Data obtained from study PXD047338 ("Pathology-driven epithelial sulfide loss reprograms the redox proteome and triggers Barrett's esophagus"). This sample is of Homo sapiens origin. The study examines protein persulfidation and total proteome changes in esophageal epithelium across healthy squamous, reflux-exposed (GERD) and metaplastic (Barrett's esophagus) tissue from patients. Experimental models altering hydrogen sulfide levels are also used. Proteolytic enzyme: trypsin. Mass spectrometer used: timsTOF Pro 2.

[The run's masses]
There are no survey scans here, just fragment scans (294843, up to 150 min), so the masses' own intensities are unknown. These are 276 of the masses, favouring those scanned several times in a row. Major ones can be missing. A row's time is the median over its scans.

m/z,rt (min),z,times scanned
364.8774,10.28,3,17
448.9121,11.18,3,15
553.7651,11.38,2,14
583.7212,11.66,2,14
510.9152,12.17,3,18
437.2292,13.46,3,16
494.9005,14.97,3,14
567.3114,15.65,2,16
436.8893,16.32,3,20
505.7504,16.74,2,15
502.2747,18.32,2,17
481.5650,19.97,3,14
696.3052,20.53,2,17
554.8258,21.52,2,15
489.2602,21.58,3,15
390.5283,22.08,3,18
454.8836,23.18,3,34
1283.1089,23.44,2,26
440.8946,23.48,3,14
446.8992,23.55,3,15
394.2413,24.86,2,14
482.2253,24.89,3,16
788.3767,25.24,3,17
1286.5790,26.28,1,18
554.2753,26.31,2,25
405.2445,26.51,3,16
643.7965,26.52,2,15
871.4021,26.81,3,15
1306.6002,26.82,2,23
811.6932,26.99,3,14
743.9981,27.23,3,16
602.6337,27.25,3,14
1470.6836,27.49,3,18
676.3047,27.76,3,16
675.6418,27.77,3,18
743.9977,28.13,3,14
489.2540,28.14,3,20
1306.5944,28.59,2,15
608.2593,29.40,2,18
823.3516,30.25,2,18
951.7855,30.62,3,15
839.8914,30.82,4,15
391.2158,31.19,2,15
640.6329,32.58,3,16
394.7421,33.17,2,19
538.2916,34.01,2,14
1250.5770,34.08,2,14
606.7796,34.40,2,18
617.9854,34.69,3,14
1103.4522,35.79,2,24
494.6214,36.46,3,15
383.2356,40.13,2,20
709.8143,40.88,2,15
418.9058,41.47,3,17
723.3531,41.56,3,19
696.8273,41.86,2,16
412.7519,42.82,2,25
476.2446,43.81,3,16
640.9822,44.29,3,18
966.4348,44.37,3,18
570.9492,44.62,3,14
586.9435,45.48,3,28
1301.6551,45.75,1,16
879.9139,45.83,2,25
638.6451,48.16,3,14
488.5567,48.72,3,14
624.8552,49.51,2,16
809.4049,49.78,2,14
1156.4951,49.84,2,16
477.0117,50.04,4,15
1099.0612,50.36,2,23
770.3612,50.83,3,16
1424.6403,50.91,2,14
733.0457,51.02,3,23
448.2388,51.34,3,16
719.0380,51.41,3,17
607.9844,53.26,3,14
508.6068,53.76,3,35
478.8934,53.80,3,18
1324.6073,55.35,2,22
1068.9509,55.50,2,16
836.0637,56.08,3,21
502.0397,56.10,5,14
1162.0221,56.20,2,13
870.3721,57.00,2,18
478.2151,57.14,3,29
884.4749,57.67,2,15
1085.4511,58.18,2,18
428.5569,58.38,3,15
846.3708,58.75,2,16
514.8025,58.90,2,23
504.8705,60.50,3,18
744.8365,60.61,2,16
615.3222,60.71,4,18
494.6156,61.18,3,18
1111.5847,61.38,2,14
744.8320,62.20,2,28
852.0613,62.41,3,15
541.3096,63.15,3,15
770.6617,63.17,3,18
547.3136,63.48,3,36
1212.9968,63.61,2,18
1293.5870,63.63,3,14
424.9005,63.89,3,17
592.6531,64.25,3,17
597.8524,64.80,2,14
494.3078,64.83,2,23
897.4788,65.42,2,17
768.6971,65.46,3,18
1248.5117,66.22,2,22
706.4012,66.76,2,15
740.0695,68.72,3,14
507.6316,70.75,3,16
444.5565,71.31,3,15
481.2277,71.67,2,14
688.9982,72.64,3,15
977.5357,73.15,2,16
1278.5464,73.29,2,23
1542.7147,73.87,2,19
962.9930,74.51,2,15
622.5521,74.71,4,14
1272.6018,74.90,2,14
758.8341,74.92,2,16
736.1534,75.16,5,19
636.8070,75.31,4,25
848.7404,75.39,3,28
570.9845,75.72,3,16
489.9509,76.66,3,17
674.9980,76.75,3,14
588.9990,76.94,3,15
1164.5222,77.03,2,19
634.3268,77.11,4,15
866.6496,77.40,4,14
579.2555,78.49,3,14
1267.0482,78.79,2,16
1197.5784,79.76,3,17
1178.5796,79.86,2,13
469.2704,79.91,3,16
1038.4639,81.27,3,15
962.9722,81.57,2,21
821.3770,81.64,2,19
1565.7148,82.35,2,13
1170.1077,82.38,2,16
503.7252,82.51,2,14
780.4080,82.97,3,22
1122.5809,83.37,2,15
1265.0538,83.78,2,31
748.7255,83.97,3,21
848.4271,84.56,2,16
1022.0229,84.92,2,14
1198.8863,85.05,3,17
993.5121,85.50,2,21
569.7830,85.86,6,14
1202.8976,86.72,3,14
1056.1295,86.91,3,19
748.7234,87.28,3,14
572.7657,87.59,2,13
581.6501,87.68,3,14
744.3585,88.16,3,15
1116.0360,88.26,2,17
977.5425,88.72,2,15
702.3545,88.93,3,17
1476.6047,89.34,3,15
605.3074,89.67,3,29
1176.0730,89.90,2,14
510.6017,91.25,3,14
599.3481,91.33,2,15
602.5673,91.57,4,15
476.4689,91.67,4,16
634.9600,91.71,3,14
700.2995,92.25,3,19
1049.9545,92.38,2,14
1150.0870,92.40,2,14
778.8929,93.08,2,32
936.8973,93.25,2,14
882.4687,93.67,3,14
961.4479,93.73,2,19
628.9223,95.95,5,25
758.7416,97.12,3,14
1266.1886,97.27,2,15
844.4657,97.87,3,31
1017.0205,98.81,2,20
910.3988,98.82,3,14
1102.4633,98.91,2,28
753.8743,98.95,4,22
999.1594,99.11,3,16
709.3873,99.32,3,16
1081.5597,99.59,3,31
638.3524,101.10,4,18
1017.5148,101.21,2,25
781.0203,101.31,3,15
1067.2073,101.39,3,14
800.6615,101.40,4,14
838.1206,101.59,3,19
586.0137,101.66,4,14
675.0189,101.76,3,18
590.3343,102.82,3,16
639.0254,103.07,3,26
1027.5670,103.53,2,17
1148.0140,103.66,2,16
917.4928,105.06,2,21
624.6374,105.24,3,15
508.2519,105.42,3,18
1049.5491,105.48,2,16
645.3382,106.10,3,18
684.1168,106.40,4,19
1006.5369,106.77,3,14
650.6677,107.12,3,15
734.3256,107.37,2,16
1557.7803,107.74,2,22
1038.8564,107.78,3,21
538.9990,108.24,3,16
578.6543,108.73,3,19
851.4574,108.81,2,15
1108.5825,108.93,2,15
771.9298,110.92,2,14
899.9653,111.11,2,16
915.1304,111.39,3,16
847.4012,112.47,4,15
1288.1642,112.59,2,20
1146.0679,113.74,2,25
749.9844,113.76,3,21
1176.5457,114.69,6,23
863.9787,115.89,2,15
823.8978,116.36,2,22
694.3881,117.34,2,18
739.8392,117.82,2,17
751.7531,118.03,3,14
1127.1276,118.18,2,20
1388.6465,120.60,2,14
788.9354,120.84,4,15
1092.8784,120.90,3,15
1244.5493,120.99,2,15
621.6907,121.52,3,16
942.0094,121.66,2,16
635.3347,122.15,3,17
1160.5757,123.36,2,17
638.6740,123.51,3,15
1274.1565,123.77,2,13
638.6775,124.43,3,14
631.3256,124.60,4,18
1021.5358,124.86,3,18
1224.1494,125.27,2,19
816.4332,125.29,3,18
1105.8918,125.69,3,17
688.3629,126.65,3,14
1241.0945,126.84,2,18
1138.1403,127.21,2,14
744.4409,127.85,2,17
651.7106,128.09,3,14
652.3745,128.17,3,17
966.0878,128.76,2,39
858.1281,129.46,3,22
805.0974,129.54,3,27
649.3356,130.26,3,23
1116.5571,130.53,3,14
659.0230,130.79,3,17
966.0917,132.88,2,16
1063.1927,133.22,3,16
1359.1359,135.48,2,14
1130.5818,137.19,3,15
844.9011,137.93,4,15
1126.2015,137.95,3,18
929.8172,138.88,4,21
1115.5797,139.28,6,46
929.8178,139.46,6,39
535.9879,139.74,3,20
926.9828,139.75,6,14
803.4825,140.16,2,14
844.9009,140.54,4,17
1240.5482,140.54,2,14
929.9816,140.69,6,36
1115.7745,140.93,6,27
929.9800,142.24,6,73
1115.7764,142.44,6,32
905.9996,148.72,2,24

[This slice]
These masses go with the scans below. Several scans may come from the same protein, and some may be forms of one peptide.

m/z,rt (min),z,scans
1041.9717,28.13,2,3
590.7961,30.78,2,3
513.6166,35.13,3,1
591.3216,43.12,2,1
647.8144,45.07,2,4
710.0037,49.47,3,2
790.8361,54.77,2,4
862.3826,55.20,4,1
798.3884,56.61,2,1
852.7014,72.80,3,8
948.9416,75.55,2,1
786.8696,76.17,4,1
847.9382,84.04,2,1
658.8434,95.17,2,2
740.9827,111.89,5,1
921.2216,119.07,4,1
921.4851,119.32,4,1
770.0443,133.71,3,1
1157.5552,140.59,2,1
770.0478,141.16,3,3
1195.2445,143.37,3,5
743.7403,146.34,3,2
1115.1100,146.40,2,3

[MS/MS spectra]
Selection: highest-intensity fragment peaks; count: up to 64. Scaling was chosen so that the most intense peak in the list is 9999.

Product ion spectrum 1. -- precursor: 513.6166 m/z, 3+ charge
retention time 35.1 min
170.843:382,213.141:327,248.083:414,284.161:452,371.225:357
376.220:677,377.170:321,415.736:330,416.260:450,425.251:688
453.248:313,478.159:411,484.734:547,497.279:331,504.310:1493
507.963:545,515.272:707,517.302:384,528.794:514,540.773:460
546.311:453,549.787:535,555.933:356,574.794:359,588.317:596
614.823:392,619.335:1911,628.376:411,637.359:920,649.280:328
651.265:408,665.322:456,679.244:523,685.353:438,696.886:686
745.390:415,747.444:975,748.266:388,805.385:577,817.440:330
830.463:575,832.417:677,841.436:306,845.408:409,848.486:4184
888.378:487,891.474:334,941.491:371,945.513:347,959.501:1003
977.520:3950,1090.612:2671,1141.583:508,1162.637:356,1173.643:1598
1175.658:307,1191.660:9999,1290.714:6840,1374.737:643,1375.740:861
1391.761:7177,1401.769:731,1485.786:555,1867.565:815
Best candidate: FTVTLETKDKTQK, high
Protein: Alpha-2-macroglobulin-like protein 1 (A2ML1, A8K2U0)
Fragment matches:
170.843:382 ?,213.141:327 ?,248.083:414 ?,284.161:452 ?,371.225:357 ?
376.220:677 y3,377.170:321 ?,415.736:330 y7-18(2+),416.260:450 ?,425.251:688 ?
453.248:313 ?,478.159:411 ?,484.734:547 ?,497.279:331 ?,504.310:1493 y4
507.963:545 ?,515.272:707 ?,517.302:384 ?,528.794:514 ?,540.773:460 ?
546.311:453 ?,549.787:535 ?,555.933:356 ?,574.794:359 ?,588.317:596 ?
614.823:392 ?,619.335:1911 y5,628.376:411 ?,637.359:920 y11-17(2+),649.280:328 ?
651.265:408 ?,665.322:456 ?,679.244:523 ?,685.353:438 ?,696.886:686 b12(2+)
745.390:415 ?,747.444:975 y6,748.266:388 ?,805.385:577 ?,817.440:330 ?
830.463:575 y7-18,832.417:677 ?,841.436:306 ?,845.408:409 ?,848.486:4184 y7
888.378:487 ?,891.474:334 ?,941.491:371 ?,945.513:347 ?,959.501:1003 y8-18
977.520:3950 y8,1090.612:2671 y9,1141.583:508 ?,1162.637:356 ?,1173.643:1598 y10-18
1175.658:307 ?,1191.660:9999 y10,1290.714:6840 y11,1374.737:643 b12-18,1375.740:861 b12-18 iso1
1391.761:7177 y12,1401.769:731 ?,1485.786:555 ?,1867.565:815 ?

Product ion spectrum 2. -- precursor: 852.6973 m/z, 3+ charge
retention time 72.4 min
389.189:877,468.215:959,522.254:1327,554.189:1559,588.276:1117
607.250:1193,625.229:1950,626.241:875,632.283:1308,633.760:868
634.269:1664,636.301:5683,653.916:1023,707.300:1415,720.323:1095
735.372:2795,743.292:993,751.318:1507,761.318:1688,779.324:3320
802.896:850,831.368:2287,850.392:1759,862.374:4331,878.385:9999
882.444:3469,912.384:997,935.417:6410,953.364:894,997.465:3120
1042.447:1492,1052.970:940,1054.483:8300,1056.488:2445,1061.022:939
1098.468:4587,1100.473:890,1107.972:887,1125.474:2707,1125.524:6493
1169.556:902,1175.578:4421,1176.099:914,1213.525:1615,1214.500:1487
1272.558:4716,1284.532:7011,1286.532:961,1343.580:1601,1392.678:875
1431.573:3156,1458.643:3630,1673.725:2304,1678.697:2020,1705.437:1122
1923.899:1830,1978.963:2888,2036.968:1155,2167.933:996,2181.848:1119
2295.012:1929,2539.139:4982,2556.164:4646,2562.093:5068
Best candidate: IMQSSSEVGYDAM[Dioxidation]AGDFVNM[Oxidation]VEK, low
Protein: 60 kDa heat shock protein, mitochondrial (HSPD1, P10809), if the peptide is right
Fragment matches:
389.189:877 ?,468.215:959 ?,522.254:1327 y4,554.189:1559 ?,588.276:1117 ?
607.250:1193 ?,625.229:1950 ?,626.241:875 ?,632.283:1308 ?,633.760:868 ?
634.269:1664 ?,636.301:5683 y5,653.916:1023 ?,707.300:1415 ?,720.323:1095 ?
735.372:2795 y6,743.292:993 ?,751.318:1507 ?,761.318:1688 ?,779.324:3320 ?
802.896:850 ?,831.368:2287 parent-64(3+),850.392:1759 ?,862.374:4331 ?,878.385:9999 ?
882.444:3469 y7,912.384:997 ?,935.417:6410 ?,953.364:894 ?,997.465:3120 y8
1042.447:1492 ?,1052.970:940 ?,1054.483:8300 y9,1056.488:2445 ?,1061.022:939 ?
1098.468:4587 ?,1100.473:890 ?,1107.972:887 ?,1125.474:2707 ?,1125.524:6493 y10
1169.556:902 ?,1175.578:4421 ?,1176.099:914 ?,1213.525:1615 ?,1214.500:1487 ?
1272.558:4716 ?,1284.532:7011 ?,1286.532:961 ?,1343.580:1601 ?,1392.678:875 ?
1431.573:3156 b13,1458.643:3630 ?,1673.725:2304 ?,1678.697:2020 ?,1705.437:1122 ?
1923.899:1830 ?,1978.963:2888 ?,2036.968:1155 ?,2167.933:996 ?,2181.848:1119 b20
2295.012:1929 ?,2539.139:4982 ?,2556.164:4646 ?,2562.093:5068 ?

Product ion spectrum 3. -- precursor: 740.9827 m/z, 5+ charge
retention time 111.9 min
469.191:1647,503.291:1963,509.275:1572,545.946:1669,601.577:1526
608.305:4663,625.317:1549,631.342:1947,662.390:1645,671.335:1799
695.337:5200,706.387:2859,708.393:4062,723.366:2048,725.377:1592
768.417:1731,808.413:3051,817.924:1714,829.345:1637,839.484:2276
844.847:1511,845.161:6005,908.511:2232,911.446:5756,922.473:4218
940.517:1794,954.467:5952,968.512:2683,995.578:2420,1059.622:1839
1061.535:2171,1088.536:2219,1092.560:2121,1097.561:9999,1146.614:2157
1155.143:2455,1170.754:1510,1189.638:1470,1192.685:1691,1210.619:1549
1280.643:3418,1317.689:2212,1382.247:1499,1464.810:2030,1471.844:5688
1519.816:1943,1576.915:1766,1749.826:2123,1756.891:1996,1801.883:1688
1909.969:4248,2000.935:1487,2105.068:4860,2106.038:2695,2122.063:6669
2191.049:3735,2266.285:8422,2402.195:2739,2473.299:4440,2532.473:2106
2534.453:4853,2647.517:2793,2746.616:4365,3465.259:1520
Best candidate: QSKPVTTPEEIAQVATISAN[Deamidated]GDKEIGNIISDAM[Oxidation]KK, fairly high
Protein: 60 kDa heat shock protein, mitochondrial (HSPD1, P10809)
Fragment matches:
469.191:1647 ?,503.291:1963 ?,509.275:1572 y9-18(2+),545.946:1669 ?,601.577:1526 ?
608.305:4663 y5,625.317:1549 int(PVTTPE),631.342:1947 y6-64,662.390:1645 ?,671.335:1799 ?
695.337:5200 y6,706.387:2859 ?,708.393:4062 ?,723.366:2048 ?,725.377:1592 b7-17
768.417:1731 ?,808.413:3051 y7,817.924:1714 y15(2+),829.345:1637 ?,839.484:2276 ?
844.847:1511 ?,845.161:6005 ?,908.511:2232 ?,911.446:5756 ?,922.473:4218 y18-64(2+)
940.517:1794 ?,954.467:5952 y18(2+),968.512:2683 b9,995.578:2420 ?,1059.622:1839 ?
1061.535:2171 y20(2+),1088.536:2219 y21-17(2+),1092.560:2121 y10,1097.561:9999 b10,1146.614:2157 y22(2+)
1155.143:2455 ?,1170.754:1510 ?,1189.638:1470 ?,1192.685:1691 ?,1210.619:1549 b11
1280.643:3418 ?,1317.689:2212 y12-17,1382.247:1499 ?,1464.810:2030 ?,1471.844:5688 ?
1519.816:1943 ?,1576.915:1766 ?,1749.826:2123 ?,1756.891:1996 y17-64,1801.883:1688 ?
1909.969:4248 ?,2000.935:1487 ?,2105.068:4860 y20-17,2106.038:2695 b21-18,2122.063:6669 y20
2191.049:3735 ?,2266.285:8422 ?,2402.195:2739 y23-18,2473.299:4440 y24-18,2532.473:2106 ?
2534.453:4853 ?,2647.517:2793 ?,2746.616:4365 ?,3465.259:1520 ?

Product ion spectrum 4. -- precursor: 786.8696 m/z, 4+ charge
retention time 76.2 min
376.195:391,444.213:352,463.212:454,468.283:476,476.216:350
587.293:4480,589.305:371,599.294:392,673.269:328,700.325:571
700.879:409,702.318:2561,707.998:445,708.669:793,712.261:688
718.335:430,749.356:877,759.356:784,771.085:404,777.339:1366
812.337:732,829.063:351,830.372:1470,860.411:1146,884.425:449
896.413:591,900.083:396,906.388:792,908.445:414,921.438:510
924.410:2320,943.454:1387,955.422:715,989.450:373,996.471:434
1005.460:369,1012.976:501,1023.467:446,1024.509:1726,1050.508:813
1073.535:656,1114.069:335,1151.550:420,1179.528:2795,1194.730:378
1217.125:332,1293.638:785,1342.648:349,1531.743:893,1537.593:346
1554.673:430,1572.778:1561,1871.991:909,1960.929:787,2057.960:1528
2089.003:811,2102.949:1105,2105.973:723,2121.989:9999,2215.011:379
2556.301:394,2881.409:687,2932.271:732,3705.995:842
Best candidate: IVTM[Oxidation]DSNFVPVNDKYSM[Oxidation]VELQDPNSNR, fairly high
Protein: Alpha-2-macroglobulin-like protein 1 (A2ML1, A8K2U0)
Fragment matches:
376.195:391 y3,444.213:352 ?,463.212:454 ?,468.283:476 ?,476.216:350 ?
587.293:4480 y5,589.305:371 ?,599.294:392 ?,673.269:328 ?,700.325:571 ?
700.879:409 ?,702.318:2561 y6,707.998:445 y18(3+),708.669:793 ?,712.261:688 ?
718.335:430 ?,749.356:877 ?,759.356:784 ?,771.085:404 ?,777.339:1366 b7
812.337:732 ?,829.063:351 ?,830.372:1470 y7,860.411:1146 b8-64,884.425:449 ?
896.413:591 a8,900.083:396 ?,906.388:792 b8-18,908.445:414 ?,921.438:510 ?
924.410:2320 b8,943.454:1387 y8,955.422:715 ?,989.450:373 ?,996.471:434 ?
1005.460:369 b9-18,1012.976:501 y17(2+),1023.467:446 b9,1024.509:1726 ?,1050.508:813 ?
1073.535:656 ?,1114.069:335 ?,1151.550:420 ?,1179.528:2795 ?,1194.730:378 ?
1217.125:332 ?,1293.638:785 ?,1342.648:349 ?,1531.743:893 ?,1537.593:346 ?
1554.673:430 ?,1572.778:1561 ?,1871.991:909 ?,1960.929:787 y17-64,2057.960:1528 ?
2089.003:811 ?,2102.949:1105 ?,2105.973:723 ?,2121.989:9999 y18,2215.011:379 ?
2556.301:394 ?,2881.409:687 ?,2932.271:732 y25,3705.995:842 ?

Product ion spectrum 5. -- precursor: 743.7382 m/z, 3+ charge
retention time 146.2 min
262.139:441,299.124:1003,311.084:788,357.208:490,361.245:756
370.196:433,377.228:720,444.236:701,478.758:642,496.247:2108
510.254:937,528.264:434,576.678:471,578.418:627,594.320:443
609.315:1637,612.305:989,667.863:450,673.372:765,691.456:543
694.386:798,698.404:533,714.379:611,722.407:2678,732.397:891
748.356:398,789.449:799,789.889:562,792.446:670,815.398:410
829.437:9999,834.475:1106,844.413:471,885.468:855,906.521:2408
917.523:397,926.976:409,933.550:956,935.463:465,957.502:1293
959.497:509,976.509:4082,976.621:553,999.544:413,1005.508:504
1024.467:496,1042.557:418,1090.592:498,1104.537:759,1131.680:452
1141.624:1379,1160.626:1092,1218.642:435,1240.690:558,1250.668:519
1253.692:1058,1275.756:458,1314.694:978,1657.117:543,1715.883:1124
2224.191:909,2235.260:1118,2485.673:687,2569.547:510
Best candidate: LAPDPSLVIYAIFPSGGVVADK, fairly high
Protein: Alpha-2-macroglobulin-like protein 1 (A2ML1, A8K2U0)
Fragment matches:
262.139:441 y2,299.124:1003 ?,311.084:788 ?,357.208:490 ?,361.245:756 ?
370.196:433 ?,377.228:720 ?,444.236:701 ?,478.758:642 ?,496.247:2108 ?
510.254:937 int(PDPSL),528.264:434 ?,576.678:471 ?,578.418:627 ?,594.320:443 ?
609.315:1637 ?,612.305:989 ?,667.863:450 ?,673.372:765 ?,691.456:543 ?
694.386:798 b7,698.404:533 ?,714.379:611 y8-18,722.407:2678 ?,732.397:891 y8
748.356:398 ?,789.449:799 ?,789.889:562 ?,792.446:670 ?,815.398:410 ?
829.437:9999 y9,834.475:1106 ?,844.413:471 ?,885.468:855 ?,906.521:2408 b9
917.523:397 ?,926.976:409 ?,933.550:956 ?,935.463:465 ?,957.502:1293 ?
959.497:509 y10-17,976.509:4082 y10,976.621:553 ?,999.544:413 ?,1005.508:504 ?
1024.467:496 ?,1042.557:418 ?,1090.592:498 ?,1104.537:759 ?,1131.680:452 ?
1141.624:1379 ?,1160.626:1092 y12,1218.642:435 ?,1240.690:558 ?,1250.668:519 ?
1253.692:1058 b12,1275.756:458 ?,1314.694:978 ?,1657.117:543 ?,1715.883:1124 ?
2224.191:909 ?,2235.260:1118 ?,2485.673:687 ?,2569.547:510 ?

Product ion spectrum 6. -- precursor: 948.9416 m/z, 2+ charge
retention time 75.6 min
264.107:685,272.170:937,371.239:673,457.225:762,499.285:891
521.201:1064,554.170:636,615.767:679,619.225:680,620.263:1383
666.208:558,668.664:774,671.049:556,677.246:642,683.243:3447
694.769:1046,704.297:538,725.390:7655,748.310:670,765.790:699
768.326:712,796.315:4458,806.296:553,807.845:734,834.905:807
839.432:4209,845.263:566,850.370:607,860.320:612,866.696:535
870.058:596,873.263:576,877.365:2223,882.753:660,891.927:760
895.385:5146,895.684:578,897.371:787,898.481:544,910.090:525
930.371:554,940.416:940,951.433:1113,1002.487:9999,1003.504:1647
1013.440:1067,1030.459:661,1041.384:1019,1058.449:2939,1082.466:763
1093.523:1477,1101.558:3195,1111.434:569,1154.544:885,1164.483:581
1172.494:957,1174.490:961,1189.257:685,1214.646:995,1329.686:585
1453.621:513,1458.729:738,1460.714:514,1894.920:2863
Best candidate: FQM[Dioxidation]EDLVYNPEQVPR, fairly high
Protein: Alpha-2-macroglobulin-like protein 1 (A2ML1, A8K2U0)
Fragment matches:
264.107:685 ?,272.170:937 y2,371.239:673 y3,457.225:762 int(EDLV),499.285:891 ?
521.201:1064 ?,554.170:636 ?,615.767:679 ?,619.225:680 ?,620.263:1383 ?
666.208:558 b5-17,668.664:774 ?,671.049:556 ?,677.246:642 ?,683.243:3447 b5
694.769:1046 ?,704.297:538 ?,725.390:7655 y6,748.310:670 ?,765.790:699 ?
768.326:712 a6,796.315:4458 b6,806.296:553 ?,807.845:734 ?,834.905:807 ?
839.432:4209 y7,845.263:566 ?,850.370:607 ?,860.320:612 ?,866.696:535 ?
870.058:596 ?,873.263:576 ?,877.365:2223 b7-18,882.753:660 ?,891.927:760 ?
895.385:5146 b7,895.684:578 ?,897.371:787 ?,898.481:544 ?,910.090:525 ?
930.371:554 ?,940.416:940 parent-17(2+),951.433:1113 ?,1002.487:9999 y8,1003.504:1647 ?
1013.440:1067 ?,1030.459:661 ?,1041.384:1019 ?,1058.449:2939 b8,1082.466:763 ?
1093.523:1477 ?,1101.558:3195 y9,1111.434:569 ?,1154.544:885 ?,1164.483:581 ?
1172.494:957 b9,1174.490:961 ?,1189.257:685 ?,1214.646:995 y10,1329.686:585 y11
1453.621:513 ?,1458.729:738 y12,1460.714:514 ?,1894.920:2863 ?

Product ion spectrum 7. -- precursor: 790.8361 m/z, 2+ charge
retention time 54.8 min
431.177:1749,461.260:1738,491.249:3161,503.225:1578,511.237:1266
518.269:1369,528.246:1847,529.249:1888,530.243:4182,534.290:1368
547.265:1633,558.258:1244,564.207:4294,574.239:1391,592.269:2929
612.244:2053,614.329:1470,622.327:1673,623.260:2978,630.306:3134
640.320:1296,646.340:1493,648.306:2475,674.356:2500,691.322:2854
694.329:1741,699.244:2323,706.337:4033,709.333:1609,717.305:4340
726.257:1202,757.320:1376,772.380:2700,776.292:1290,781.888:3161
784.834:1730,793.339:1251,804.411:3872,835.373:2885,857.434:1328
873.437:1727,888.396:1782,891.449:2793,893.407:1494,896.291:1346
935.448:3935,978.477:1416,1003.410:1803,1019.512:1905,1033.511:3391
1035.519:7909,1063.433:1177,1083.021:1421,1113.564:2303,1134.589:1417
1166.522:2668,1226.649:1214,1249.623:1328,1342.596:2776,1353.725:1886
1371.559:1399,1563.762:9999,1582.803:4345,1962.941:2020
Best candidate: unknown

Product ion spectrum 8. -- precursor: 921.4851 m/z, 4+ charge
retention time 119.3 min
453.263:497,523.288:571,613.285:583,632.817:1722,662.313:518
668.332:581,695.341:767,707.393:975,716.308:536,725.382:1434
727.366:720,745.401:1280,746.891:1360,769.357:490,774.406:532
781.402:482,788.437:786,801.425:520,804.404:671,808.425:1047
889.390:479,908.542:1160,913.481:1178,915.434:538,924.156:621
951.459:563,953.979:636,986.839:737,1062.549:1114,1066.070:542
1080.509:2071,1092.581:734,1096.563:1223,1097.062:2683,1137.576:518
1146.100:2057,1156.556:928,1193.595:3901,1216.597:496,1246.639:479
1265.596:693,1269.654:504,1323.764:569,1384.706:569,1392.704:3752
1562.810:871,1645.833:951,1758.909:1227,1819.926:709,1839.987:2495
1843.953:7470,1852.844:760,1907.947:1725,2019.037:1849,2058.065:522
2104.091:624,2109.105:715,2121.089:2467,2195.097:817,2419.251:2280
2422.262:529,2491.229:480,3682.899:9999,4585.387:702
Relative to scan 3, the neutral mass is about 17.97 Da lighter. Recurring here: that scan's y6, y7 and y10.
Best candidate: [Gln->pyro-Glu]-QSKPVTTPEEIAQVATISANGDKEIGNIISDAM[Oxidation]KK, fairly high
Protein: 60 kDa heat shock protein, mitochondrial (HSPD1, P10809)
Fragment matches:
453.263:497 ?,523.288:571 b5,613.285:583 ?,632.817:1722 b12(2+),662.313:518 ?
668.332:581 ?,695.341:767 y6,707.393:975 ?,716.308:536 ?,725.382:1434 b7
727.366:720 ?,745.401:1280 ?,746.891:1360 ?,769.357:490 ?,774.406:532 ?
781.402:482 ?,788.437:786 ?,801.425:520 ?,804.404:671 ?,808.425:1047 y7
889.390:479 ?,908.542:1160 ?,913.481:1178 ?,915.434:538 ?,924.156:621 ?
951.459:563 ?,953.979:636 y18(2+),986.839:737 y28(3+),1062.549:1114 ?,1066.070:542 ?
1080.509:2071 b10,1092.581:734 y10,1096.563:1223 y21(2+),1097.062:2683 y21(2+) iso1,1137.576:518 y22-17(2+)
1146.100:2057 y22(2+),1156.556:928 ?,1193.595:3901 b11,1216.597:496 ?,1246.639:479 b12-18
1265.596:693 ?,1269.654:504 ?,1323.764:569 ?,1384.706:569 ?,1392.704:3752 b13
1562.810:871 b15,1645.833:951 b16-18,1758.909:1227 b17-18,1819.926:709 y17,1839.987:2495 ?
1843.953:7470 ?,1852.844:760 ?,1907.947:1725 ?,2019.037:1849 ?,2058.065:522 ?
2104.091:624 ?,2109.105:715 ?,2121.089:2467 y20,2195.097:817 ?,2419.251:2280 y23
2422.262:529 ?,2491.229:480 ?,3682.899:9999 parent,4585.387:702 ?

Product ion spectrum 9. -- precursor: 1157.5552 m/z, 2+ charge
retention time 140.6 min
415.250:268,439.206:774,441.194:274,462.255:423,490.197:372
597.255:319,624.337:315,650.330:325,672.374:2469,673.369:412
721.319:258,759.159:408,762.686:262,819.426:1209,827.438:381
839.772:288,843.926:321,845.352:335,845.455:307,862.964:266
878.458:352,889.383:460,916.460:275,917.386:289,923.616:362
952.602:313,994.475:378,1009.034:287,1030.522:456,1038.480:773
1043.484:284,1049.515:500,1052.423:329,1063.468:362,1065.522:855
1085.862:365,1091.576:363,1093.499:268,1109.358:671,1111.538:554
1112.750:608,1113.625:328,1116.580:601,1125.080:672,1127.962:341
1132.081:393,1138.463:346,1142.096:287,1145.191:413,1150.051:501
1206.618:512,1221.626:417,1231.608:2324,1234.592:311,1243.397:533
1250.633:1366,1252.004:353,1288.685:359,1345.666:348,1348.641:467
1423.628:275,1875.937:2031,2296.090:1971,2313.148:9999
Best candidate: none found

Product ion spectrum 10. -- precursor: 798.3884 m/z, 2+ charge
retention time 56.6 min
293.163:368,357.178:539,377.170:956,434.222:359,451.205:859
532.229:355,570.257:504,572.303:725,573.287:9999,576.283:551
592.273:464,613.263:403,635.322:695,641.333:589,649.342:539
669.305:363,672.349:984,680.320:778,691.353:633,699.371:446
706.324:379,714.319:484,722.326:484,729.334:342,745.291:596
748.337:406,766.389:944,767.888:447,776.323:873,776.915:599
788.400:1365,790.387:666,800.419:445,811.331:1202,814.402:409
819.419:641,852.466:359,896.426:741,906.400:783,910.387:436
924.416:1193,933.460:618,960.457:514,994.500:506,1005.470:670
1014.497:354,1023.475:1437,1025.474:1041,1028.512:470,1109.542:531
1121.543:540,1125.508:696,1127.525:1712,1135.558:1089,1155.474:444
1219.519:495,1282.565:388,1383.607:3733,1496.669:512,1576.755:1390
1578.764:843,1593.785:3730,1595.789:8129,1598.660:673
Compared with scan 4, this peptide measures about 1548.69 Da lighter. The peaks in common include that scan's b8 and b9. Moved by the same mass: scan 4's y25 to 1383.607 (y12 here).
Best candidate: IVTM[Oxidation]DSNFVPVN[Deamidated]DK, medium
Protein: Alpha-2-macroglobulin-like protein 1 (A2ML1, A8K2U0), if the peptide is right
Fragment matches:
293.163:368 ?,357.178:539 ?,377.170:956 y3,434.222:359 ?,451.205:859 ?
532.229:355 ?,570.257:504 ?,572.303:725 ?,573.287:9999 y5,576.283:551 ?
592.273:464 ?,613.263:403 ?,635.322:695 ?,641.333:589 ?,649.342:539 ?
669.305:363 ?,672.349:984 y6,680.320:778 ?,691.353:633 ?,699.371:446 ?
706.324:379 ?,714.319:484 ?,722.326:484 ?,729.334:342 ?,745.291:596 ?
748.337:406 ?,766.389:944 parent-64(2+),767.888:447 ?,776.323:873 ?,776.915:599 ?
788.400:1365 ?,790.387:666 ?,800.419:445 ?,811.331:1202 ?,814.402:409 ?
819.419:641 y7,852.466:359 ?,896.426:741 ?,906.400:783 b8-18,910.387:436 ?
924.416:1193 b8,933.460:618 y8,960.457:514 ?,994.500:506 ?,1005.470:670 b9-18
1014.497:354 ?,1023.475:1437 b9,1025.474:1041 ?,1028.512:470 ?,1109.542:531 ?
1121.543:540 ?,1125.508:696 ?,1127.525:1712 ?,1135.558:1089 ?,1155.474:444 ?
1219.519:495 ?,1282.565:388 y11,1383.607:3733 y12,1496.669:512 ?,1576.755:1390 ?
1578.764:843 ?,1593.785:3730 ?,1595.789:8129 ?,1598.660:673 ?

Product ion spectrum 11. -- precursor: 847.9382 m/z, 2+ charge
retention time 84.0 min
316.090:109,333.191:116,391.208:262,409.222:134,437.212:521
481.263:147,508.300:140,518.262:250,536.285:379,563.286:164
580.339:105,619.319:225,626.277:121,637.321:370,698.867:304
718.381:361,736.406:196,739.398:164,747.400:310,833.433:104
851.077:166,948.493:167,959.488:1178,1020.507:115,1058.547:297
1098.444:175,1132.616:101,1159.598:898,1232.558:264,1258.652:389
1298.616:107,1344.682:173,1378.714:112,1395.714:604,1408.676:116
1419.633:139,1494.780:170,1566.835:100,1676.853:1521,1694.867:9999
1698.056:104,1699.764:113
Best candidate: EAVHVTVPDAITEWK, high
Protein: Alpha-2-macroglobulin-like protein 1 (A2ML1, A8K2U0)
Fragment matches:
316.090:109 ?,333.191:116 y2,391.208:262 ?,409.222:134 ?,437.212:521 b4
481.263:147 ?,508.300:140 ?,518.262:250 b5-18,536.285:379 b5,563.286:164 y4
580.339:105 ?,619.319:225 b6-18,626.277:121 ?,637.321:370 b6,698.867:304 ?
718.381:361 b7-18,736.406:196 b7,739.398:164 y13-17(2+),747.400:310 y6,833.433:104 ?
851.077:166 ?,948.493:167 b9,959.488:1178 y8,1020.507:115 ?,1058.547:297 y9
1098.444:175 ?,1132.616:101 b11,1159.598:898 y10,1232.558:264 ?,1258.652:389 y11
1298.616:107 ?,1344.682:173 b13-18,1378.714:112 y12-17,1395.714:604 y12,1408.676:116 ?
1419.633:139 ?,1494.780:170 y13,1566.835:100 ?,1676.853:1521 ?,1694.867:9999 parent
1698.056:104 ?,1699.764:113 ?

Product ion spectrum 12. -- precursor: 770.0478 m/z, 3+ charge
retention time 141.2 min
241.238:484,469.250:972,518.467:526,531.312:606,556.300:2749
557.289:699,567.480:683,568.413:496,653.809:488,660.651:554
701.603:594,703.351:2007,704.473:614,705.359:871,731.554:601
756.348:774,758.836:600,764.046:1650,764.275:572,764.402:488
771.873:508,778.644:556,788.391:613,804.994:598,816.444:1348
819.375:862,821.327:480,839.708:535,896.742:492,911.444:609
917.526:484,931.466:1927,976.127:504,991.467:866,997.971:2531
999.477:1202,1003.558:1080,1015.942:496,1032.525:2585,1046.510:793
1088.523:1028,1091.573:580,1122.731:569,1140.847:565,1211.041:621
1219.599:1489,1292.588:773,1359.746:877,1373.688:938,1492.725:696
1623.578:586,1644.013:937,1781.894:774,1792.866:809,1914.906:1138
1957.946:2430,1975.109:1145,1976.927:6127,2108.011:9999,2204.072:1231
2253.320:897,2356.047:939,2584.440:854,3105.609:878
Best candidate: SIIW[Oxidation]RPSFSEGTDLFSFFR, medium / SIIWRP[Oxidation]SFSEGTDLFSFFR, very low
Too few site-determining ions to place the modification firmly.
Protein: Alpha-2-macroglobulin-like protein 1 (A2ML1, A8K2U0), if the peptide is right
Fragment matches (top candidate):
241.238:484 ?,469.250:972 y3,518.467:526 ?,531.312:606 ?,556.300:2749 ?
557.289:699 ?,567.480:683 ?,568.413:496 ?,653.809:488 ?,660.651:554 ?
701.603:594 ?,703.351:2007 y5,704.473:614 ?,705.359:871 ?,731.554:601 ?
756.348:774 ?,758.836:600 ?,764.046:1650 parent-18(3+),764.275:572 ?,764.402:488 ?
771.873:508 ?,778.644:556 ?,788.391:613 ?,804.994:598 ?,816.444:1348 y6
819.375:862 ?,821.327:480 ?,839.708:535 ?,896.742:492 ?,911.444:609 b16-18(2+)
917.526:484 ?,931.466:1927 y7,976.127:504 ?,991.467:866 ?,997.971:2531 y16(2+)
999.477:1202 ?,1003.558:1080 ?,1015.942:496 ?,1032.525:2585 y8,1046.510:793 ?
1088.523:1028 ?,1091.573:580 ?,1122.731:569 ?,1140.847:565 ?,1211.041:621 ?
1219.599:1489 b10,1292.588:773 ?,1359.746:877 ?,1373.688:938 ?,1492.725:696 b13
1623.578:586 ?,1644.013:937 ?,1781.894:774 ?,1792.866:809 y15,1914.906:1138 ?
1957.946:2430 ?,1975.109:1145 ?,1976.927:6127 y16-18,2108.011:9999 y17,2204.072:1231 y18-17
2253.320:897 ?,2356.047:939 ?,2584.440:854 ?,3105.609:878 ?

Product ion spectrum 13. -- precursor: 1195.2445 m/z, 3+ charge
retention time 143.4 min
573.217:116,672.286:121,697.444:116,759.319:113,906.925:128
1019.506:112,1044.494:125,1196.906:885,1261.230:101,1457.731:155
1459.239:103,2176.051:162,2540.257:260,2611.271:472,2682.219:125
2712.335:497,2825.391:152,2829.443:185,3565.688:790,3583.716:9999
Best candidate: GGVDDEVSLTAYVTAALLEM[Oxidation]GKDVDDPM[Oxidation]VSQGLR, low
Protein: Alpha-2-macroglobulin-like protein 1 (A2ML1, A8K2U0), if the peptide is right
Fragment matches:
573.217:116 b6,672.286:121 b7,697.444:116 ?,759.319:113 b8,906.925:128 ?
1019.506:112 ?,1044.494:125 b11,1196.906:885 ?,1261.230:101 ?,1457.731:155 y13-18
1459.239:103 ?,2176.051:162 ?,2540.257:260 y23,2611.271:472 y24,2682.219:125 ?
2712.335:497 y25,2825.391:152 y26,2829.443:185 ?,3565.688:790 ?,3583.716:9999 parent

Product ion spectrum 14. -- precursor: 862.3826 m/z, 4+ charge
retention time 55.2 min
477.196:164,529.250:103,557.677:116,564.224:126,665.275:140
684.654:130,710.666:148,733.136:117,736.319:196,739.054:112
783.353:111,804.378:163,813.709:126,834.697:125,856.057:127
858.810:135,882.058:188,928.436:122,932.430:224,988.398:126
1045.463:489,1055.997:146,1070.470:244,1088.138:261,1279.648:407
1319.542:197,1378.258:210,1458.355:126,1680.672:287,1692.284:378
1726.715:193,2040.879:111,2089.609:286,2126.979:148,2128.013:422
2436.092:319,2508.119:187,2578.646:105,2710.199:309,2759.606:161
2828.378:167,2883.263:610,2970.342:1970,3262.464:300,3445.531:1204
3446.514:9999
Best candidate: SPEYSTAM[Oxidation]GAGGGHPEAFESSTPLHQAEDSQVR, fairly high
Protein: Alpha-2-macroglobulin-like protein 1 (A2ML1, A8K2U0)
Fragment matches:
477.196:164 b4,529.250:103 ?,557.677:116 ?,564.224:126 b5,665.275:140 b6
684.654:130 ?,710.666:148 ?,733.136:117 ?,736.319:196 b7,739.054:112 ?
783.353:111 ?,804.378:163 y7,813.709:126 ?,834.697:125 ?,856.057:127 ?
858.810:135 ?,882.058:188 ?,928.436:122 ?,932.430:224 y8,988.398:126 ?
1045.463:489 ?,1055.997:146 y19-17(2+),1070.470:244 ?,1088.138:261 y31(3+),1279.648:407 y11
1319.542:197 b14,1378.258:210 ?,1458.355:126 ?,1680.672:287 ?,1692.284:378 ?
1726.715:193 ?,2040.879:111 ?,2089.609:286 ?,2126.979:148 ?,2128.013:422 y19
2436.092:319 y23,2508.119:187 ?,2578.646:105 ?,2710.199:309 ?,2759.606:161 ?
2828.378:167 ?,2883.263:610 y28,2970.342:1970 y29,3262.464:300 y31,3445.531:1204 ?
3446.514:9999 parent

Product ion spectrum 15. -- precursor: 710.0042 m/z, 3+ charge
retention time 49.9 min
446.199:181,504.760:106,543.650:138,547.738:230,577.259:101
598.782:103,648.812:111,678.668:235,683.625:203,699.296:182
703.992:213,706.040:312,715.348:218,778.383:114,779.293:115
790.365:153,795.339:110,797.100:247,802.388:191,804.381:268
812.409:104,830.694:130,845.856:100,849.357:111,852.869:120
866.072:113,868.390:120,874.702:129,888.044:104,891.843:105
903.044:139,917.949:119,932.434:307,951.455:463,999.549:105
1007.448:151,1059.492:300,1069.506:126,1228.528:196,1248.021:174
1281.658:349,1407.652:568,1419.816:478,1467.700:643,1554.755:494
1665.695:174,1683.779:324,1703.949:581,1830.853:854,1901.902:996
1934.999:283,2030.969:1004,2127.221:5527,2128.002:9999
Best candidate: PEAFESSTPLHQAEDSQVR, high
Protein: Alpha-2-macroglobulin-like protein 1 (A2ML1, A8K2U0)
Fragment matches:
446.199:181 ?,504.760:106 ?,543.650:138 ?,547.738:230 ?,577.259:101 ?
598.782:103 b11(2+),648.812:111 ?,678.668:235 ?,683.625:203 ?,699.296:182 ?
703.992:213 parent-18(3+),706.040:312 ?,715.348:218 y6-18,778.383:114 ?,779.293:115 ?
790.365:153 ?,795.339:110 ?,797.100:247 ?,802.388:191 ?,804.381:268 y7
812.409:104 ?,830.694:130 ?,845.856:100 ?,849.357:111 b8,852.869:120 ?
866.072:113 ?,868.390:120 ?,874.702:129 ?,888.044:104 ?,891.843:105 ?
903.044:139 ?,917.949:119 ?,932.434:307 y8,951.455:463 y17(2+),999.549:105 ?
1007.448:151 y18-17(2+),1059.492:300 b10,1069.506:126 y9,1228.528:196 ?,1248.021:174 ?
1281.658:349 ?,1407.652:568 ?,1419.816:478 ?,1467.700:643 y13,1554.755:494 y14
1665.695:174 ?,1683.779:324 y15,1703.949:581 ?,1830.853:854 y16,1901.902:996 y17
1934.999:283 ?,2030.969:1004 y18,2127.221:5527 ?,2128.002:9999 ?

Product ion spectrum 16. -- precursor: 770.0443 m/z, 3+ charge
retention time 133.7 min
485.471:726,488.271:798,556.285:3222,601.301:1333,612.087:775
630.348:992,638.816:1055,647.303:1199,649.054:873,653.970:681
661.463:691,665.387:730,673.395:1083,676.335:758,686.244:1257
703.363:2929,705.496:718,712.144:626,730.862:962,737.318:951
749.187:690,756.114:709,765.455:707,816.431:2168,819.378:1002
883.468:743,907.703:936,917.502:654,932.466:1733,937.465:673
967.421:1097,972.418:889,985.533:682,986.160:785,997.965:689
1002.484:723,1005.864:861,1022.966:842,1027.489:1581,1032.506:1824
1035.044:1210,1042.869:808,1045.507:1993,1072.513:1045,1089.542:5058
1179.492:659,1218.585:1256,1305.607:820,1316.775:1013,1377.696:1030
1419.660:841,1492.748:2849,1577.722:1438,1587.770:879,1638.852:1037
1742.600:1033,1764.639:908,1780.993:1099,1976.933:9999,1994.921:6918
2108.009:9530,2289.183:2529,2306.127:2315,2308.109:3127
Best candidate: SIIW[Oxidation]RPSFSEGTDLFSFFR, medium / SIIWRP[Oxidation]SFSEGTDLFSFFR, very low
Too few site-determining ions to place the modification firmly.
Protein: Alpha-2-macroglobulin-like protein 1 (A2ML1, A8K2U0), if the peptide is right
Fragment matches (top candidate):
485.471:726 ?,488.271:798 ?,556.285:3222 y4,601.301:1333 b10-18(2+),612.087:775 ?
630.348:992 ?,638.816:1055 b11(2+),647.303:1199 ?,649.054:873 ?,653.970:681 ?
661.463:691 ?,665.387:730 ?,673.395:1083 ?,676.335:758 ?,686.244:1257 ?
703.363:2929 y5,705.496:718 ?,712.144:626 ?,730.862:962 ?,737.318:951 ?
749.187:690 ?,756.114:709 ?,765.455:707 ?,816.431:2168 y6,819.378:1002 ?
883.468:743 ?,907.703:936 ?,917.502:654 ?,932.466:1733 ?,937.465:673 ?
967.421:1097 ?,972.418:889 ?,985.533:682 b8-18,986.160:785 ?,997.965:689 y16(2+)
1002.484:723 ?,1005.864:861 ?,1022.966:842 ?,1027.489:1581 ?,1032.506:1824 y8
1035.044:1210 ?,1042.869:808 ?,1045.507:1993 y17-18(2+),1072.513:1045 y9-17,1089.542:5058 y9
1179.492:659 ?,1218.585:1256 y10,1305.607:820 y11,1316.775:1013 ?,1377.696:1030 b12
1419.660:841 ?,1492.748:2849 ?,1577.722:1438 ?,1587.770:879 b14-18,1638.852:1037 ?
1742.600:1033 ?,1764.639:908 ?,1780.993:1099 ?,1976.933:9999 y16-18,1994.921:6918 y16
2108.009:9530 y17,2289.183:2529 ?,2306.127:2315 ?,2308.109:3127 ?

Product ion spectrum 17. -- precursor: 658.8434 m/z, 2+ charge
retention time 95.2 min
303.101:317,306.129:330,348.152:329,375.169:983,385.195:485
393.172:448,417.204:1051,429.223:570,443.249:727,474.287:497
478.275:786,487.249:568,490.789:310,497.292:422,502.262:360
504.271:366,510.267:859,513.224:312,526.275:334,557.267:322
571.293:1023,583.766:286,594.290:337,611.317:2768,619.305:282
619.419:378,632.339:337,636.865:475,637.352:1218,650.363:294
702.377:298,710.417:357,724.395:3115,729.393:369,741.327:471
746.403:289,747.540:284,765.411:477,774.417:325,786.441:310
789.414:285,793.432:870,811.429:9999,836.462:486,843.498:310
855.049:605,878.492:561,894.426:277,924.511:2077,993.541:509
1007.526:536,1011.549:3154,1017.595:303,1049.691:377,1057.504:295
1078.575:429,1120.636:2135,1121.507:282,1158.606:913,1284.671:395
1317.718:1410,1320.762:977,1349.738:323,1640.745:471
Best candidate: ASFSLSLTFTSR, high
Protein: Alpha-2-macroglobulin-like protein 1 (A2ML1, A8K2U0)
Fragment matches:
303.101:317 ?,306.129:330 ?,348.152:329 ?,375.169:983 b4-18,385.195:485 ?
393.172:448 b4,417.204:1051 ?,429.223:570 ?,443.249:727 ?,474.287:497 ?
478.275:786 ?,487.249:568 ?,490.789:310 ?,497.292:422 ?,502.262:360 ?
504.271:366 ?,510.267:859 y4,513.224:312 ?,526.275:334 ?,557.267:322 ?
571.293:1023 y10-17(2+),583.766:286 ?,594.290:337 y5-17,611.317:2768 y5,619.305:282 ?
619.419:378 ?,632.339:337 ?,636.865:475 ?,637.352:1218 ?,650.363:294 ?
702.377:298 ?,710.417:357 ?,724.395:3115 y6,729.393:369 ?,741.327:471 ?
746.403:289 ?,747.540:284 ?,765.411:477 ?,774.417:325 ?,786.441:310 ?
789.414:285 b8-18,793.432:870 y7-18,811.429:9999 y7,836.462:486 ?,843.498:310 ?
855.049:605 ?,878.492:561 ?,894.426:277 ?,924.511:2077 y8,993.541:509 y9-18
1007.526:536 ?,1011.549:3154 y9,1017.595:303 ?,1049.691:377 ?,1057.504:295 ?
1078.575:429 ?,1120.636:2135 ?,1121.507:282 ?,1158.606:913 y10,1284.671:395 ?
1317.718:1410 ?,1320.762:977 ?,1349.738:323 ?,1640.745:471 ?

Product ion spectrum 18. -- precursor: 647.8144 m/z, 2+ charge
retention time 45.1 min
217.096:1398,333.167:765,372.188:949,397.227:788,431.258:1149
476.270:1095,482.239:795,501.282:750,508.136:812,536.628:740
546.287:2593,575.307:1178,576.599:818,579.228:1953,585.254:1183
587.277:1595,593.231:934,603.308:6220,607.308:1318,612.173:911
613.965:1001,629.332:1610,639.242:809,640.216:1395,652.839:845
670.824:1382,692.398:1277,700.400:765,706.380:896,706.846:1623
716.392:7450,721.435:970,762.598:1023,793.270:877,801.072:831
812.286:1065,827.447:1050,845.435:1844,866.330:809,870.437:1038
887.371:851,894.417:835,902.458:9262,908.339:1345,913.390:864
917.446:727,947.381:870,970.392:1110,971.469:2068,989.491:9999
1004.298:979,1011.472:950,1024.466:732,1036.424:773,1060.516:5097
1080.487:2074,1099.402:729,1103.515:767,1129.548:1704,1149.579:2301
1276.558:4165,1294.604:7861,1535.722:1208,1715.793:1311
Best candidate: FSASGELGN[Deamidated]GNIK, high
Protein: Proliferating cell nuclear antigen (PCNA, P12004)
Fragment matches:
217.096:1398 b2-18,333.167:765 ?,372.188:949 ?,397.227:788 ?,431.258:1149 y4
476.270:1095 ?,482.239:795 ?,501.282:750 ?,508.136:812 ?,536.628:740 ?
546.287:2593 y5,575.307:1178 ?,576.599:818 ?,579.228:1953 ?,585.254:1183 ?
587.277:1595 ?,593.231:934 ?,603.308:6220 y6,607.308:1318 ?,612.173:911 ?
613.965:1001 ?,629.332:1610 ?,639.242:809 ?,640.216:1395 ?,652.839:845 ?
670.824:1382 ?,692.398:1277 ?,700.400:765 ?,706.380:896 ?,706.846:1623 ?
716.392:7450 y7,721.435:970 ?,762.598:1023 ?,793.270:877 ?,801.072:831 ?
812.286:1065 ?,827.447:1050 ?,845.435:1844 y8,866.330:809 ?,870.437:1038 ?
887.371:851 ?,894.417:835 ?,902.458:9262 y9,908.339:1345 ?,913.390:864 ?
917.446:727 ?,947.381:870 ?,970.392:1110 ?,971.469:2068 y10-18,989.491:9999 y10
1004.298:979 ?,1011.472:950 ?,1024.466:732 ?,1036.424:773 ?,1060.516:5097 y11
1080.487:2074 ?,1099.402:729 ?,1103.515:767 ?,1129.548:1704 y12-18,1149.579:2301 ?
1276.558:4165 ?,1294.604:7861 ?,1535.722:1208 ?,1715.793:1311 ?

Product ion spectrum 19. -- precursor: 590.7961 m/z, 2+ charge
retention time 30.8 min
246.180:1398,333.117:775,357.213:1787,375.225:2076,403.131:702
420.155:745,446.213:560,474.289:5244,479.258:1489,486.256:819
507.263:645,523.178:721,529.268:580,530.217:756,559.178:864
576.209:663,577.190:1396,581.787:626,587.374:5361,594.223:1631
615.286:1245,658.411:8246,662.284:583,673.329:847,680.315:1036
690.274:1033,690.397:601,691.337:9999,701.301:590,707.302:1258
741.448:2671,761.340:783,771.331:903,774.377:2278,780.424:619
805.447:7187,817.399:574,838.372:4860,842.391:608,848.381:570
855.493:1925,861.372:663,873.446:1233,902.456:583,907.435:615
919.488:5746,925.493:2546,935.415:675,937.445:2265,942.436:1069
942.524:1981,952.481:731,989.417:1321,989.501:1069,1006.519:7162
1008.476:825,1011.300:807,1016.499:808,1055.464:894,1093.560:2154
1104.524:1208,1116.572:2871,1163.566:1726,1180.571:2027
Best candidate: SSSNM[Oxidation]AIVEVK, high
Protein: Alpha-2-macroglobulin-like protein 1 (A2ML1, A8K2U0)
Fragment matches:
246.180:1398 y2,333.117:775 ?,357.213:1787 y3-18,375.225:2076 y3,403.131:702 ?
420.155:745 int(SNM[Oxidation]A),446.213:560 ?,474.289:5244 y4,479.258:1489 ?,486.256:819 ?
507.263:645 ?,523.178:721 b5,529.268:580 ?,530.217:756 b6-64,559.178:864 ?
576.209:663 b6-18,577.190:1396 b6-17,581.787:626 parent-18(2+),587.374:5361 y5,594.223:1631 b6
615.286:1245 ?,658.411:8246 y6,662.284:583 ?,673.329:847 ?,680.315:1036 ?
690.274:1033 b7-17,690.397:601 ?,691.337:9999 ?,701.301:590 ?,707.302:1258 b7
741.448:2671 y7-64,761.340:783 ?,771.331:903 ?,774.377:2278 ?,780.424:619 ?
805.447:7187 y7,817.399:574 ?,838.372:4860 ?,842.391:608 ?,848.381:570 ?
855.493:1925 y8-64,861.372:663 ?,873.446:1233 ?,902.456:583 y8-17,907.435:615 ?
919.488:5746 y8,925.493:2546 ?,935.415:675 b9,937.445:2265 ?,942.436:1069 ?
942.524:1981 y9-64,952.481:731 ?,989.417:1321 ?,989.501:1069 y9-17,1006.519:7162 y9
1008.476:825 ?,1011.300:807 ?,1016.499:808 ?,1055.464:894 ?,1093.560:2154 y10
1104.524:1208 ?,1116.572:2871 ?,1163.566:1726 ?,1180.571:2027 ?
Further peaks fit a co-eluting peptide: ATAVM[Oxidation]PDGQFK, charge 2, m/z 590.78; its peaks: y4 479.258, y6 691.337, y7 838.372, y8 937.445, y9 1008.476

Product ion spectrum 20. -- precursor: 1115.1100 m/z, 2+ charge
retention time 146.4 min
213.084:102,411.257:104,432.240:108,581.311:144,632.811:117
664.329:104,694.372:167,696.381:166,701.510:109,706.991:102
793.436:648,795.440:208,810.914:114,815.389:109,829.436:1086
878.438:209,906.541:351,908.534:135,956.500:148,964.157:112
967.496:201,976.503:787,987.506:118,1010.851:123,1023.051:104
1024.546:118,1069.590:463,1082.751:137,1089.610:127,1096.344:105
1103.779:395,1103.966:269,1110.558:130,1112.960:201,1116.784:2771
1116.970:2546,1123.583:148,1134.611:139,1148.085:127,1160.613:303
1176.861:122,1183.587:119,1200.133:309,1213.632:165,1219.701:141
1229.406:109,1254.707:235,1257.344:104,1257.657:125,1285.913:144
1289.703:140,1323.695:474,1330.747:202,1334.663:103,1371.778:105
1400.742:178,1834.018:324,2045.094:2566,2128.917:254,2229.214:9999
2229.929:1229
The same neutral mass as scan 5, at another charge and at about the same time. Shared peaks include that scan's b7, b9, y9, y10 and y12.
Best candidate: LAPDPSLVIYAIFPSGGVVADK, fairly high
Protein: Alpha-2-macroglobulin-like protein 1 (A2ML1, A8K2U0)
Fragment matches:
213.084:102 ?,411.257:104 ?,432.240:108 y4,581.311:144 ?,632.811:117 ?
664.329:104 ?,694.372:167 b7,696.381:166 ?,701.510:109 ?,706.991:102 ?
793.436:648 b8,795.440:208 ?,810.914:114 ?,815.389:109 ?,829.436:1086 y9
878.438:209 ?,906.541:351 b9,908.534:135 ?,956.500:148 ?,964.157:112 ?
967.496:201 ?,976.503:787 y10,987.506:118 ?,1010.851:123 ?,1023.051:104 y20(2+)
1024.546:118 ?,1069.590:463 b10,1082.751:137 ?,1089.610:127 y11,1096.344:105 ?
1103.779:395 ?,1103.966:269 ?,1110.558:130 ?,1112.960:201 ?,1116.784:2771 ?
1116.970:2546 ?,1123.583:148 ?,1134.611:139 ?,1148.085:127 ?,1160.613:303 y12
1176.861:122 ?,1183.587:119 ?,1200.133:309 ?,1213.632:165 ?,1219.701:141 ?
1229.406:109 ?,1254.707:235 ?,1257.344:104 ?,1257.657:125 ?,1285.913:144 ?
1289.703:140 ?,1323.695:474 y13,1330.747:202 ?,1334.663:103 ?,1371.778:105 ?
1400.742:178 ?,1834.018:324 ?,2045.094:2566 y20,2128.917:254 ?,2229.214:9999 parent
2229.929:1229 ?

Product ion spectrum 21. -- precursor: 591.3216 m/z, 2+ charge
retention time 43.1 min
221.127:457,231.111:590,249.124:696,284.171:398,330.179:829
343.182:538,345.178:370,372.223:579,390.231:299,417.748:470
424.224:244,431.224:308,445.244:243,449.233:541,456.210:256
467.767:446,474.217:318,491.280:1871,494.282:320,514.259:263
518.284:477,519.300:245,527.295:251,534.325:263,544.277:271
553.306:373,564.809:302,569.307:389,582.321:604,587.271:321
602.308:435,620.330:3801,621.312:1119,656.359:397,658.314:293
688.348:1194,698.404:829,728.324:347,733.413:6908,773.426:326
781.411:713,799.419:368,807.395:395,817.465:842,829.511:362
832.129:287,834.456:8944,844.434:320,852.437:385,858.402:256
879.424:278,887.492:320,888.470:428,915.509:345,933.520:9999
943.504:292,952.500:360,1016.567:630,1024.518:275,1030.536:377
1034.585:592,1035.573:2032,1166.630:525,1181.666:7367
Compared with scan 1, the neutral mass is about 357.20 Da lighter. Moved by the same mass: scan 1's y7 to 491.280 (y4 here), y8 to 620.330 (y5 here), y9 to 733.413 (y6 here), y10 to 834.456 (y7 here), y11 to 933.520 (y8 here).
Best candidate: FTVTLETKDK, high
Protein: Alpha-2-macroglobulin-like protein 1 (A2ML1, A8K2U0)
Fragment matches:
221.127:457 a2,231.111:590 b2-18,249.124:696 b2,284.171:398 ?,330.179:829 b3-18
343.182:538 ?,345.178:370 int(TKD),372.223:579 y3-18,390.231:299 y3,417.748:470 ?
424.224:244 ?,431.224:308 b4-18,445.244:243 ?,449.233:541 b4,456.210:256 ?
467.767:446 ?,474.217:318 int(ETKD),491.280:1871 y4,494.282:320 ?,514.259:263 ?
518.284:477 ?,519.300:245 ?,527.295:251 ?,534.325:263 ?,544.277:271 ?
553.306:373 ?,564.809:302 ?,569.307:389 ?,582.321:604 parent-18(2+),587.271:321 ?
602.308:435 y5-18,620.330:3801 y5,621.312:1119 ?,656.359:397 ?,658.314:293 ?
688.348:1194 ?,698.404:829 ?,728.324:347 ?,733.413:6908 y6,773.426:326 ?
781.411:713 ?,799.419:368 ?,807.395:395 ?,817.465:842 ?,829.511:362 ?
832.129:287 ?,834.456:8944 y7,844.434:320 ?,852.437:385 ?,858.402:256 ?
879.424:278 ?,887.492:320 ?,888.470:428 ?,915.509:345 y8-18,933.520:9999 y8
943.504:292 ?,952.500:360 ?,1016.567:630 y9-18,1024.518:275 ?,1030.536:377 ?
1034.585:592 y9,1035.573:2032 ?,1166.630:525 ?,1181.666:7367 ?

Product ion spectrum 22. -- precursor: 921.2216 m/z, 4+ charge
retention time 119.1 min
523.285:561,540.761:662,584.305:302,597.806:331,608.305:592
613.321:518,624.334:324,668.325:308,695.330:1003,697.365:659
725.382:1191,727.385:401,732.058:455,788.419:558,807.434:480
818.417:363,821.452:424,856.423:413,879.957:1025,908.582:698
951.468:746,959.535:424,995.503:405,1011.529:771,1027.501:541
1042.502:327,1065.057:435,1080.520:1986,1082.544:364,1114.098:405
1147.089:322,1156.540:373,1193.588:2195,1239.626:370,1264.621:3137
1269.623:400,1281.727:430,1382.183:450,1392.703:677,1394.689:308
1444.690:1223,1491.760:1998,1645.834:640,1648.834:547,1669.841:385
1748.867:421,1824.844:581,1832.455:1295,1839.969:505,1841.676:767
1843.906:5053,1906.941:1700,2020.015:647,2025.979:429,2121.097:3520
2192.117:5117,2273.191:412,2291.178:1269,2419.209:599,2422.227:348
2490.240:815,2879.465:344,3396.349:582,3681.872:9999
Best candidate: QSKPVTTPEEIAQVAT[Dehydrated]ISANGDKEIGNIISDAM[Oxidation]KK, low
Protein: 60 kDa heat shock protein, mitochondrial (HSPD1, P10809), if the peptide is right
Fragment matches:
523.285:561 b5-17,540.761:662 b10-17(2+),584.305:302 ?,597.806:331 ?,608.305:592 y5
613.321:518 ?,624.334:324 b6-17,668.325:308 ?,695.330:1003 y6,697.365:659 ?
725.382:1191 y21(3+),727.385:401 ?,732.058:455 ?,788.419:558 ?,807.434:480 ?
818.417:363 ?,821.452:424 b8-18,856.423:413 ?,879.957:1025 b17-17(2+),908.582:698 ?
951.468:746 b9-17,959.535:424 ?,995.503:405 ?,1011.529:771 ?,1027.501:541 ?
1042.502:327 ?,1065.057:435 ?,1080.520:1986 b10-17,1082.544:364 ?,1114.098:405 ?
1147.089:322 ?,1156.540:373 ?,1193.588:2195 b11-17,1239.626:370 ?,1264.621:3137 b12-17
1269.623:400 ?,1281.727:430 ?,1382.183:450 ?,1392.703:677 b13-17,1394.689:308 ?
1444.690:1223 ?,1491.760:1998 b14-17,1645.834:640 b16-17,1648.834:547 ?,1669.841:385 y32(2+)
1748.867:421 y16,1824.844:581 ?,1832.455:1295 ?,1839.969:505 ?,1841.676:767 ?
1843.906:5053 ?,1906.941:1700 y18,2020.015:647 y19,2025.979:429 ?,2121.097:3520 ?
2192.117:5117 ?,2273.191:412 y22,2291.178:1269 ?,2419.209:599 ?,2422.227:348 ?
2490.240:815 ?,2879.465:344 ?,3396.349:582 ?,3681.872:9999 parent

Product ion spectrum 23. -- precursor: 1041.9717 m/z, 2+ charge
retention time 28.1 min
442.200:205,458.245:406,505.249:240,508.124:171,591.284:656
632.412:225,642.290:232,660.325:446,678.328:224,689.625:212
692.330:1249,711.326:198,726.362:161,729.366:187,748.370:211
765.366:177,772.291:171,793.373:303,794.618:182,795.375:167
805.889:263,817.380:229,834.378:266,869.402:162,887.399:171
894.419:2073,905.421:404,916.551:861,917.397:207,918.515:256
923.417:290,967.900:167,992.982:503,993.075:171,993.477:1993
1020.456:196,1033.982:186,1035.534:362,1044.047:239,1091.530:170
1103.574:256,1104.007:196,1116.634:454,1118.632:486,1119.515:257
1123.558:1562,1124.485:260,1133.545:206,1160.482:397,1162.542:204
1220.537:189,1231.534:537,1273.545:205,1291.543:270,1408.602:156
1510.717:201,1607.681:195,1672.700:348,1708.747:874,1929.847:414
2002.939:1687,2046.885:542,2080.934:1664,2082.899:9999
Best candidate: unidentified

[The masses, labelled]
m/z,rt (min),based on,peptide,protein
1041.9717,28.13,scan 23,not assigned,-
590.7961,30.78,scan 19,SSSNM[Oxidation]AIVEVK,A2ML1
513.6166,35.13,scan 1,FTVTLETKDKTQK,A2ML1
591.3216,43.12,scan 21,FTVTLETKDK,A2ML1
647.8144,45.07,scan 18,FSASGELGN[Deamidated]GNIK,PCNA
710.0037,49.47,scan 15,PEAFESSTPLHQAEDSQVR,A2ML1
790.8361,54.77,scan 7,not assigned,-
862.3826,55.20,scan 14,SPEYSTAM[Oxidation]GAGGGHPEAFESSTPLHQAEDSQVR,A2ML1
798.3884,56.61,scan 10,IVTM[Oxidation]DSNFVPVN[Deamidated]DK (uncertain),"A2ML1, if the peptide is right"
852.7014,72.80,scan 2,IMQSSSEVGYDAM[Dioxidation]AGDFVNM[Oxidation]VEK (only a guess),"HSPD1, if the peptide is right"
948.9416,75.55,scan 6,FQM[Dioxidation]EDLVYNPEQVPR,A2ML1
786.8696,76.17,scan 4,IVTM[Oxidation]DSNFVPVNDKYSM[Oxidation]VELQDPNSNR,A2ML1
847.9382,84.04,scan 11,EAVHVTVPDAITEWK,A2ML1
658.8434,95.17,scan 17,ASFSLSLTFTSR,A2ML1
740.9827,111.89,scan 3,QSKPVTTPEEIAQVATISAN[Deamidated]GDKEIGNIISDAM[Oxidation]KK,HSPD1
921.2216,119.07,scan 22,QSKPVTTPEEIAQVAT[Dehydrated]ISANGDKEIGNIISDAM[Oxidation]KK (only a guess),"HSPD1, if the peptide is right"
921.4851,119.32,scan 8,[Gln->pyro-Glu]-QSKPVTTPEEIAQVATISANGDKEIGNIISDAM[Oxidation]KK,HSPD1
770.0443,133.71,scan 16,SIIW[Oxidation]RPSFSEGTDLFSFFR (uncertain),"A2ML1, if the peptide is right"
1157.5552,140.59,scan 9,not assigned,-
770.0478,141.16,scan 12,SIIW[Oxidation]RPSFSEGTDLFSFFR (uncertain),"A2ML1, if the peptide is right"
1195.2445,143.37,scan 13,GGVDDEVSLTAYVTAALLEM[Oxidation]GKDVDDPM[Oxidation]VSQGLR (uncertain),"A2ML1, if the peptide is right"
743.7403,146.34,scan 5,LAPDPSLVIYAIFPSGGVVADK,A2ML1
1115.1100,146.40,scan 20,LAPDPSLVIYAIFPSGGVVADK,A2ML1

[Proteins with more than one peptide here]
- Scans 1, 4, 5, 6, 11, 14, 15, 17, 19, 20 and 21: 10 peptides of Alpha-2-macroglobulin-like protein 1 (A2ML1, A8K2U0). These scans cover residues 52-64, 141-167, 419-433, 516-549, 698-730, 750-764 and 1360-1370 of its 1454 residues. Scans 10, 12, 13 and 16 may belong here too.